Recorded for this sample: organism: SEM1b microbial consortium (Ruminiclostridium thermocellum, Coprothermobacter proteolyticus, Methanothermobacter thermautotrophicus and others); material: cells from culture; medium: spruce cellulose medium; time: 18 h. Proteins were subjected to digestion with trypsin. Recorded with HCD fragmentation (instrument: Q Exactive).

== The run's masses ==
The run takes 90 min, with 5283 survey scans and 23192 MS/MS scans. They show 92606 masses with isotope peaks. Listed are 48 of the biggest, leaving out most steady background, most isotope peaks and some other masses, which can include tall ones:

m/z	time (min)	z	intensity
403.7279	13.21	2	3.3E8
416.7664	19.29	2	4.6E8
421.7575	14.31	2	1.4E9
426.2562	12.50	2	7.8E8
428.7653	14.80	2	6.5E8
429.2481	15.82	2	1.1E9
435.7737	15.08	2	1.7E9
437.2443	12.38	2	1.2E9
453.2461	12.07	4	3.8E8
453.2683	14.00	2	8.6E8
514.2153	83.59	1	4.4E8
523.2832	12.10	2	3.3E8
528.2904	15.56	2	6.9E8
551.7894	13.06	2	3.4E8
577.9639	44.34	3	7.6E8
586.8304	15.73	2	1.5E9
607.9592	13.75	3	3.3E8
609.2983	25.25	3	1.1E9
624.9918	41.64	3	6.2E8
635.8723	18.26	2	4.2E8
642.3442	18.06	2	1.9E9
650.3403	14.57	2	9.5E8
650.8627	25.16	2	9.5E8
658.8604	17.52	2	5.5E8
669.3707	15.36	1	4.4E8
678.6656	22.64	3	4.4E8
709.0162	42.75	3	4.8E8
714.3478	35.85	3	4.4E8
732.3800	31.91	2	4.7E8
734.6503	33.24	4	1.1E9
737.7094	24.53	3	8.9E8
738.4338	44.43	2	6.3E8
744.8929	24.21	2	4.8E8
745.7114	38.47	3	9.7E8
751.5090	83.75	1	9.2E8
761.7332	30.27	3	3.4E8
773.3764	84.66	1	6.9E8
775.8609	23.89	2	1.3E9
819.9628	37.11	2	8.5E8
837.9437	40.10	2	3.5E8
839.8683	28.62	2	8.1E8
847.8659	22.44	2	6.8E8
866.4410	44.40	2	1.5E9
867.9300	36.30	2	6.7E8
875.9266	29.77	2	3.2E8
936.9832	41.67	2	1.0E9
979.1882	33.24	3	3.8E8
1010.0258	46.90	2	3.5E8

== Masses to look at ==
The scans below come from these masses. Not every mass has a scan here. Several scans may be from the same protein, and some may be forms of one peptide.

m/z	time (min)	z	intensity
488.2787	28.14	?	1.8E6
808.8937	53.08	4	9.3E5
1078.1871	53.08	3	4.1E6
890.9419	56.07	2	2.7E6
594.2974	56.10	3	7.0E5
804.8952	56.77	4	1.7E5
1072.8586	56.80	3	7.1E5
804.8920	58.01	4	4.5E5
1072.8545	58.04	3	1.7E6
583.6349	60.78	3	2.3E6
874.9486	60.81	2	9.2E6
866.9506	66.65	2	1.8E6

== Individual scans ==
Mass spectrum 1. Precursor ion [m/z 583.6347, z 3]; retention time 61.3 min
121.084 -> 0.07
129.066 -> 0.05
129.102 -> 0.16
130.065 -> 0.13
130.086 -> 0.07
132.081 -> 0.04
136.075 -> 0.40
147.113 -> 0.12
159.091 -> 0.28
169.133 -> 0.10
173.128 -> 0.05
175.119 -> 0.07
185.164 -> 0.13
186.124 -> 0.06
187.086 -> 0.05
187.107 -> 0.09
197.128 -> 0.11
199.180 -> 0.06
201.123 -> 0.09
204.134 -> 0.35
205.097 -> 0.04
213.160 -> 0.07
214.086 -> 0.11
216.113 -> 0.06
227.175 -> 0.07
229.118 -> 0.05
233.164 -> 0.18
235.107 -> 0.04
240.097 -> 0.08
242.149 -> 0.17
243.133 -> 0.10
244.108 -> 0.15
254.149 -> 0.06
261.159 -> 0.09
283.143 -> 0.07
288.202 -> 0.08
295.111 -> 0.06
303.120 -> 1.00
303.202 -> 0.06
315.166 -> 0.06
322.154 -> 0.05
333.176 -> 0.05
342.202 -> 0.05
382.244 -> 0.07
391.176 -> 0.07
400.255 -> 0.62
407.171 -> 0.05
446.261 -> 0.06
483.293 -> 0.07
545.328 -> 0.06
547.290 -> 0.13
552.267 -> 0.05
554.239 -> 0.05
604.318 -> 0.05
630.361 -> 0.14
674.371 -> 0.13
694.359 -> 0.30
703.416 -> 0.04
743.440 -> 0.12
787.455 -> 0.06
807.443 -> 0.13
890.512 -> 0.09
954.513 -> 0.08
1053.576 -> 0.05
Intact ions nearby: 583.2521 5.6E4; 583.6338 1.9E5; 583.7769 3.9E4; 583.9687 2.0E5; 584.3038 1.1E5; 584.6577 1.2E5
Assignment: GALFGWYFLFM(ox)PVGK
Assignment confidence: 99%
Close rivals: nothing close
From: Fe-S oxidoreductase (COPRO5265_1239, B5Y9U8, Coprothermobacter proteolyticus)
Peak assignments: y1 147.113 | y2 204.134 | y3 303.202 | y4 400.255 | y5 547.290 | y6 694.359 | y7 807.443 | y8 954.513 | b2 129.066 | b3 242.149 | y1-H2O 129.102 | y1-NH3 130.086 | y2-H2O 186.124 | y2-NH3 187.107 | y4-H2O 382.244 | y5-CH4SO 483.293 | y6-CH4SO 630.361 | y7-CH4SO 743.440 | y8-CH4SO 890.512 | y9-CH4SO 1053.576 | PVG internal 254.149 | FGW internal 391.176 | GWY internal 407.171 | FGWY internal 554.239 | imm(Y) 136.075 | imm(W) 159.091

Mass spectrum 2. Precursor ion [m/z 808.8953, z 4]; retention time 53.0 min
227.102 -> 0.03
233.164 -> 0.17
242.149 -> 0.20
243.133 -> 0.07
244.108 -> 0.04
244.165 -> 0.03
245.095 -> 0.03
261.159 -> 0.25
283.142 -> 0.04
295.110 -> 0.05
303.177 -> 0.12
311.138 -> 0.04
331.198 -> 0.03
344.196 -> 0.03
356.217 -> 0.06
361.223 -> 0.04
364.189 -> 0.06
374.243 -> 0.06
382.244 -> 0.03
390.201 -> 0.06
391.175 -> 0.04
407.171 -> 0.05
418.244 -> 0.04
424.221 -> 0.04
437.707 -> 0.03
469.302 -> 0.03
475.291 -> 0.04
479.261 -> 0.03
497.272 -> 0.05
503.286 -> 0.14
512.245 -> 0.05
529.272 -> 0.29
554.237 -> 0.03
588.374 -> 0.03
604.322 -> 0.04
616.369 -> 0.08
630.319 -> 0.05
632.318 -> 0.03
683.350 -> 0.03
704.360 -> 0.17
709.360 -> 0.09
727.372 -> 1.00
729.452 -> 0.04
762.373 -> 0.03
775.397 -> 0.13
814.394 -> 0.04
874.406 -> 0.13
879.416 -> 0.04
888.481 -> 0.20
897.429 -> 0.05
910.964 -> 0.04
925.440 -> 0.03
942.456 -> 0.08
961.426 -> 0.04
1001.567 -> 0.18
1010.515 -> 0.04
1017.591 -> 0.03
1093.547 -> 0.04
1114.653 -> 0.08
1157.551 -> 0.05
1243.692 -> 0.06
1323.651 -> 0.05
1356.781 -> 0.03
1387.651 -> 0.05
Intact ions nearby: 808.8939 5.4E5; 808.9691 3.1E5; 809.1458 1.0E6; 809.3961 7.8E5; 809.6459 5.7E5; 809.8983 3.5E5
Assignment: GALFGWYFLFM(ox)PVGKDPDTSLM(ox)PTPEQR
Assignment confidence: 90%
Close rivals: nothing close
From: Fe-S oxidoreductase (COPRO5265_1239, B5Y9U8, Coprothermobacter proteolyticus)
Peak assignments: y2 303.177 | y4 529.272 | y5 630.319 | y6 727.372 | y6++ 364.189 | y7 874.406 | y7++ 437.707 | y12 1387.651 | b3 242.149 | b6 632.318 | b8 942.456 | y4-NH3 512.245 | y6-H2O 709.360 | y10-H2O 1157.551 | y12-CH4SO 1323.651 | a6 604.322 | PE internal 227.102 | LF-CO internal 233.164 | GW internal 244.108 | M(ox)P internal 245.095 | LF internal 261.159 | YF-CO internal 283.142 | FM(ox) internal 295.110 | YF internal 311.138 | PVGK internal 382.244 | FGW internal 391.175 | GWY internal 407.171 | YFL internal 424.221 | PVGKD internal 497.272 | FGWY internal 554.237

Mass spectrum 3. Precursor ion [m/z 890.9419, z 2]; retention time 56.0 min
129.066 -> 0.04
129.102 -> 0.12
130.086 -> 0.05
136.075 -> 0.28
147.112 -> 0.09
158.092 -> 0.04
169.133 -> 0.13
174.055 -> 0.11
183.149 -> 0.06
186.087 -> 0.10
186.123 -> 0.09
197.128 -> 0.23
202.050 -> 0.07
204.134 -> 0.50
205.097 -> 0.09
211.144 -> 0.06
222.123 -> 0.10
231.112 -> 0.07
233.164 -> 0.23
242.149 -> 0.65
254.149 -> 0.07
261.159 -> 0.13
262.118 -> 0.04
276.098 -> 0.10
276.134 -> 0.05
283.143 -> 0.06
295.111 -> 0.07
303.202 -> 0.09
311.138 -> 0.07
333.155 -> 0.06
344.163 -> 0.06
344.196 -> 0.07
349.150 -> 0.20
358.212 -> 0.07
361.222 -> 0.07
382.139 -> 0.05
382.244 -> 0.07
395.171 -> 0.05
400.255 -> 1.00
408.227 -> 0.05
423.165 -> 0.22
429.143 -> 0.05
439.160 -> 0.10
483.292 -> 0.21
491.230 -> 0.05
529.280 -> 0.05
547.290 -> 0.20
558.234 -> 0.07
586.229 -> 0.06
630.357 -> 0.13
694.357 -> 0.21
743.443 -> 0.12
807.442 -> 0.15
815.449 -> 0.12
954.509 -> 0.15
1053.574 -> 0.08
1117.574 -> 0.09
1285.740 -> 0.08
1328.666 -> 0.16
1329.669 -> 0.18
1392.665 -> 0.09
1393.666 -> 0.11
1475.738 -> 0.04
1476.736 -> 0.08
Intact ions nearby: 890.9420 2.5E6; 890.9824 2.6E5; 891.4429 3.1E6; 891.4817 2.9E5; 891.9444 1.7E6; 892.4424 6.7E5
Against scan 1, this peptide measures about 31.99 Da heavier. Recurring here: scan 1's y1, y2, y3, y4, y5, y6, y7 and y8.
Assignment: GALFGW(diox)YFLFM(ox)PVGK
Assignment confidence: 85%
Close rivals: nothing close
From: Fe-S oxidoreductase (COPRO5265_1239, B5Y9U8, Coprothermobacter proteolyticus)
Peak assignments: y1 147.112 | y2 204.134 | y3 303.202 | y4 400.255 | y5 547.290 | y6 694.357 | y7 807.442 | y8 954.509 | y9 1117.574 | y11 1392.665 | b2 129.066 | b3 242.149 | y1-H2O 129.102 | y1-NH3 130.086 | y2-H2O 186.123 | y4-H2O 382.244 | y5-CH4SO 483.292 | y6-CH4SO 630.357 | y7-CH4SO 743.443 | y9-CH4SO 1053.574 | y11-CH4SO 1328.666 | y12-CH4SO 1475.738 | PV-CO internal 169.133 | PV internal 197.128 | FG internal 205.097 | LF-CO internal 233.164 | PVG internal 254.149 | LF internal 261.159 | GW(diox) internal 276.098 | YF-CO internal 283.143 | FM(ox) internal 295.111 | YF internal 311.138 | M(ox)PV internal 344.163 | W(diox)Y internal 382.139 | FLF internal 408.227 | FGW(diox) internal 423.165 | GW(diox)Y internal 439.160 | FM(ox)PV internal 491.230 | FGW(diox)Y internal 586.229 | imm(Y) 136.075 | y11-CH4SO 13C 1329.669 | y11 13C 1393.666 | y12-CH4SO 13C 1476.736

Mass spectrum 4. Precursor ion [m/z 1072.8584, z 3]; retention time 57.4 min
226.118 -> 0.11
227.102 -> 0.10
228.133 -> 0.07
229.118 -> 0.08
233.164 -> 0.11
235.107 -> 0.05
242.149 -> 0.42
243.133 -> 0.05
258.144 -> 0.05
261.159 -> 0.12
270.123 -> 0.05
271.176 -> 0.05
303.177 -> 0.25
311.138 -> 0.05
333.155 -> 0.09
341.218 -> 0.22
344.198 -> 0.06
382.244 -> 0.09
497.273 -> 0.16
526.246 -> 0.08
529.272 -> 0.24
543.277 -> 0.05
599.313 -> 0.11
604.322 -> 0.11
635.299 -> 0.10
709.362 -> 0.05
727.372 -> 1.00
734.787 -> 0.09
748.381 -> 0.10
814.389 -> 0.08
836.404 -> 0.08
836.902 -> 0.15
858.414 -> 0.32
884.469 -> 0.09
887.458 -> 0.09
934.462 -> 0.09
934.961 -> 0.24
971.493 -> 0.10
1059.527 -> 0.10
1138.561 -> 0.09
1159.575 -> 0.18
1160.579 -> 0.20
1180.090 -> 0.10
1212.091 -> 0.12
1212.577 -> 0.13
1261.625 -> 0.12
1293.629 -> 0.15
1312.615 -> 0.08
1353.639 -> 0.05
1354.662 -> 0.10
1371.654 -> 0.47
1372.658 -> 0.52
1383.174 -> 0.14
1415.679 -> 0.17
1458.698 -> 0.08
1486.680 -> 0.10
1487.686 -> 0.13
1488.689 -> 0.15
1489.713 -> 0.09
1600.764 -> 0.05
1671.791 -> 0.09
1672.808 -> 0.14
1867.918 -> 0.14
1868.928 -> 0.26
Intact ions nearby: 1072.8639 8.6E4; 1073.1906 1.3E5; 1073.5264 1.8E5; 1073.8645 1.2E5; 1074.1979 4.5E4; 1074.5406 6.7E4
Relative to scan 2, this peptide measures about 16.00 Da lighter. Recurring here: that scan's b3, y2, y4 and y6. Moved by the same mass: that scan's y7 to 858.414, y12 to 1371.654.
Assignment: GALFGWYFLFM(ox)PVGKDPDTSLMPTPEQR
Assignment confidence: 90%
Close rivals: nothing close
From: Fe-S oxidoreductase (COPRO5265_1239, B5Y9U8, Coprothermobacter proteolyticus)
Peak assignments: y2 303.177 | y4 529.272 | y6 727.372 | y7 858.414 | y8 971.493 | y10 1159.575 | y12 1371.654 | y13 1486.680 | y15 1671.791 | y15++ 836.404 | y17 1867.918 | y17++ 934.462 | b3 242.149 | y6-H2O 709.362 | y12-H2O 1353.639 | PVGK internal 382.244 | PVGKD internal 497.273 | y15++ 13C 836.902 | y10 13C 1160.579 | y12 13C 1372.658 | y13 13C 1487.686 | y13 13C2 1488.689 | y15 13C 1672.808 | y17 13C 1868.928

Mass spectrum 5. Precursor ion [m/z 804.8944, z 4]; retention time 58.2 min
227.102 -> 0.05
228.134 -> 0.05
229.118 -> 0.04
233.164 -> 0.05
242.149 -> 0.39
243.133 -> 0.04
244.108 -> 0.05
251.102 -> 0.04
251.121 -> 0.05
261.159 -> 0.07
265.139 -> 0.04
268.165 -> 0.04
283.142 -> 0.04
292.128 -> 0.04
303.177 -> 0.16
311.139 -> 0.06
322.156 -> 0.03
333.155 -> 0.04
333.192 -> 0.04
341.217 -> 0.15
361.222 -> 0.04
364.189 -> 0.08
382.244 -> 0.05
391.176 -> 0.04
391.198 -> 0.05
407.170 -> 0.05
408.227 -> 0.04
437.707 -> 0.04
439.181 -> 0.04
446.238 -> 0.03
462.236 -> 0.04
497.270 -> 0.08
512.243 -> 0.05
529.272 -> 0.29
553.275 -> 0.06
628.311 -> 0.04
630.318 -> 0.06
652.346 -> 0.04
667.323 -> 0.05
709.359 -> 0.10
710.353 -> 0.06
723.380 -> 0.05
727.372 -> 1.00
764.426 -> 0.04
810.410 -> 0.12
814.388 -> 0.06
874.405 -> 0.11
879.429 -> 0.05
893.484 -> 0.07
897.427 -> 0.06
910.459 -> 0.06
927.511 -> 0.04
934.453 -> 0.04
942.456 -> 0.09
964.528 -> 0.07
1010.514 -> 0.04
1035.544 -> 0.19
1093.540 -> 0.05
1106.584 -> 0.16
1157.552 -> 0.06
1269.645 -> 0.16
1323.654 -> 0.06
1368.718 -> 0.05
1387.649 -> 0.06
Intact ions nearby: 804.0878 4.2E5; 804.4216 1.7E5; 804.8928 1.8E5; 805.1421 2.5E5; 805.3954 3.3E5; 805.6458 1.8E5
Same neutral mass as scan 4, at another charge. A modification may sit on another residue here, which would move the fragments between the two sites. Shared peaks include that scan's b3, y2, y4 and y6.
Assignment: GALFGWYFLFMPVGKDPDTSLM(ox)PTPEQR
Assignment confidence: 90%
Close rivals: nothing close
From: Fe-S oxidoreductase (COPRO5265_1239, B5Y9U8, Coprothermobacter proteolyticus)
Peak assignments: y2 303.177 | y4 529.272 | y4++ 265.139 | y5 630.318 | y6 727.372 | y6++ 364.189 | y7 874.405 | y7++ 437.707 | y12 1387.649 | b3 242.149 | b5 446.238 | b8 942.456 | y4-NH3 512.243 | y6-H2O 709.359 | y7-CH4SO 810.410 | y10-H2O 1157.552 | y12-CH4SO 1323.654 | PE internal 227.102 | LF-CO internal 233.164 | GW internal 244.108 | LF internal 261.159 | YF-CO internal 283.142 | YF internal 311.139 | PVGK internal 382.244 | FGW internal 391.176 | GWY internal 407.170 | FLF internal 408.227 | PVGKD internal 497.270

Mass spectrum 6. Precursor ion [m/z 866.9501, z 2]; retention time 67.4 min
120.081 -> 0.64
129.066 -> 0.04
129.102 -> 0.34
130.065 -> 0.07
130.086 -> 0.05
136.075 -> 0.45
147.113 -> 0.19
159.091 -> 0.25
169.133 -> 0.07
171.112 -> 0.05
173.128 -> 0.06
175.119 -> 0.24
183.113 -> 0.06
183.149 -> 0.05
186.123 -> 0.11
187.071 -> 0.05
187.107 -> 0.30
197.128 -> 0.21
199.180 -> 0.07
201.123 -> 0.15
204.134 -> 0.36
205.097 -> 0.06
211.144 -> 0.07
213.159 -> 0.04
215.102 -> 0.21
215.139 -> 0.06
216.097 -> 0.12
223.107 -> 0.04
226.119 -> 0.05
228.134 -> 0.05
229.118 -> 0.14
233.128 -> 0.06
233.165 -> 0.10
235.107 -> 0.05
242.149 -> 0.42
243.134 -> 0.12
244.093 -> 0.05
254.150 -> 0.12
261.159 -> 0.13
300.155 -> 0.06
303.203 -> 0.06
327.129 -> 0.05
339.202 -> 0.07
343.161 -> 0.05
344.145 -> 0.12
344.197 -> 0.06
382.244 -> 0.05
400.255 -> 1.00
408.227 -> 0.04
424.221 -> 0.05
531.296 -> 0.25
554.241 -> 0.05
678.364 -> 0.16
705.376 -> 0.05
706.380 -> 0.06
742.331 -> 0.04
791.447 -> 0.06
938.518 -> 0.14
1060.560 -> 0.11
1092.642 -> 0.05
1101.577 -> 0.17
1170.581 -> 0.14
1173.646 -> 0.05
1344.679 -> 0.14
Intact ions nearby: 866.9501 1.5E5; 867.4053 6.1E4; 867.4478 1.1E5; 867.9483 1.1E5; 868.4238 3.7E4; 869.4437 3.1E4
Relative to scan 1, this peptide measures about 16.00 Da lighter. Recurring here: scan 1's b2, b3, y1, y2, y3 and y4. Shifted by that mass: scan 1's y5 to 531.296, y6 to 678.364, y7 to 791.447, y8 to 938.518.
Assignment: GALFGWYFLFMPVGK
Assignment confidence: 99%
Close rivals: nothing close
From: Fe-S oxidoreductase (COPRO5265_1239, B5Y9U8, Coprothermobacter proteolyticus)
Peak assignments: y1 147.113 | y2 204.134 | y3 303.203 | y4 400.255 | y5 531.296 | y6 678.364 | y7 791.447 | y8 938.518 | y9 1101.577 | y11 1344.679 | b2 129.066 | b3 242.149 | y1-H2O 129.102 | y1-NH3 130.086 | y2-H2O 186.123 | y2-NH3 187.107 | y4-H2O 382.244 | PV-CO internal 169.133 | PV internal 197.128 | FG internal 205.097 | LF-CO internal 233.165 | PVG internal 254.150 | LF internal 261.159 | FLF internal 408.227 | YFL internal 424.221 | FGWY internal 554.241 | imm(F) 120.081 | imm(Y) 136.075 | imm(W) 159.091

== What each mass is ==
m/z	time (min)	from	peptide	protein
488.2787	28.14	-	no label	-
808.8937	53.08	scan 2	GALFGWYFLFM(ox)PVGKDPDTSLM(ox)PTPEQR	Fe-S oxidoreductase (B5Y9U8)
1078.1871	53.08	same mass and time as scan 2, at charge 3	GALFGWYFLFM(ox)PVGKDPDTSLM(ox)PTPEQR	Fe-S oxidoreductase (B5Y9U8)
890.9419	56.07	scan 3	GALFGW(diox)YFLFM(ox)PVGK	Fe-S oxidoreductase (B5Y9U8)
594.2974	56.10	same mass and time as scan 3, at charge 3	GALFGW(diox)YFLFM(ox)PVGK	Fe-S oxidoreductase (B5Y9U8)
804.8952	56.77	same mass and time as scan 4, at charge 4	GALFGWYFLFM(ox)PVGKDPDTSLMPTPEQR	Fe-S oxidoreductase (B5Y9U8)
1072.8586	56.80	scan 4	GALFGWYFLFM(ox)PVGKDPDTSLMPTPEQR	Fe-S oxidoreductase (B5Y9U8)
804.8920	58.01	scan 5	GALFGWYFLFMPVGKDPDTSLM(ox)PTPEQR	Fe-S oxidoreductase (B5Y9U8)
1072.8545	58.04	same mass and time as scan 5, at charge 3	GALFGWYFLFMPVGKDPDTSLM(ox)PTPEQR	Fe-S oxidoreductase (B5Y9U8)
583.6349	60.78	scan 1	GALFGWYFLFM(ox)PVGK	Fe-S oxidoreductase (B5Y9U8)
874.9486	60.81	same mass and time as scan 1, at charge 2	GALFGWYFLFM(ox)PVGK	Fe-S oxidoreductase (B5Y9U8)
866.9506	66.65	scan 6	GALFGWYFLFMPVGK	Fe-S oxidoreductase (B5Y9U8)

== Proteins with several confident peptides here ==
- Scans 1, 2, 3, 4, 5 and 6: 2 peptides of Fe-S oxidoreductase (COPRO5265_1239, B5Y9U8, Coprothermobacter proteolyticus). These scans cover residues 270-297 of its 477 residues.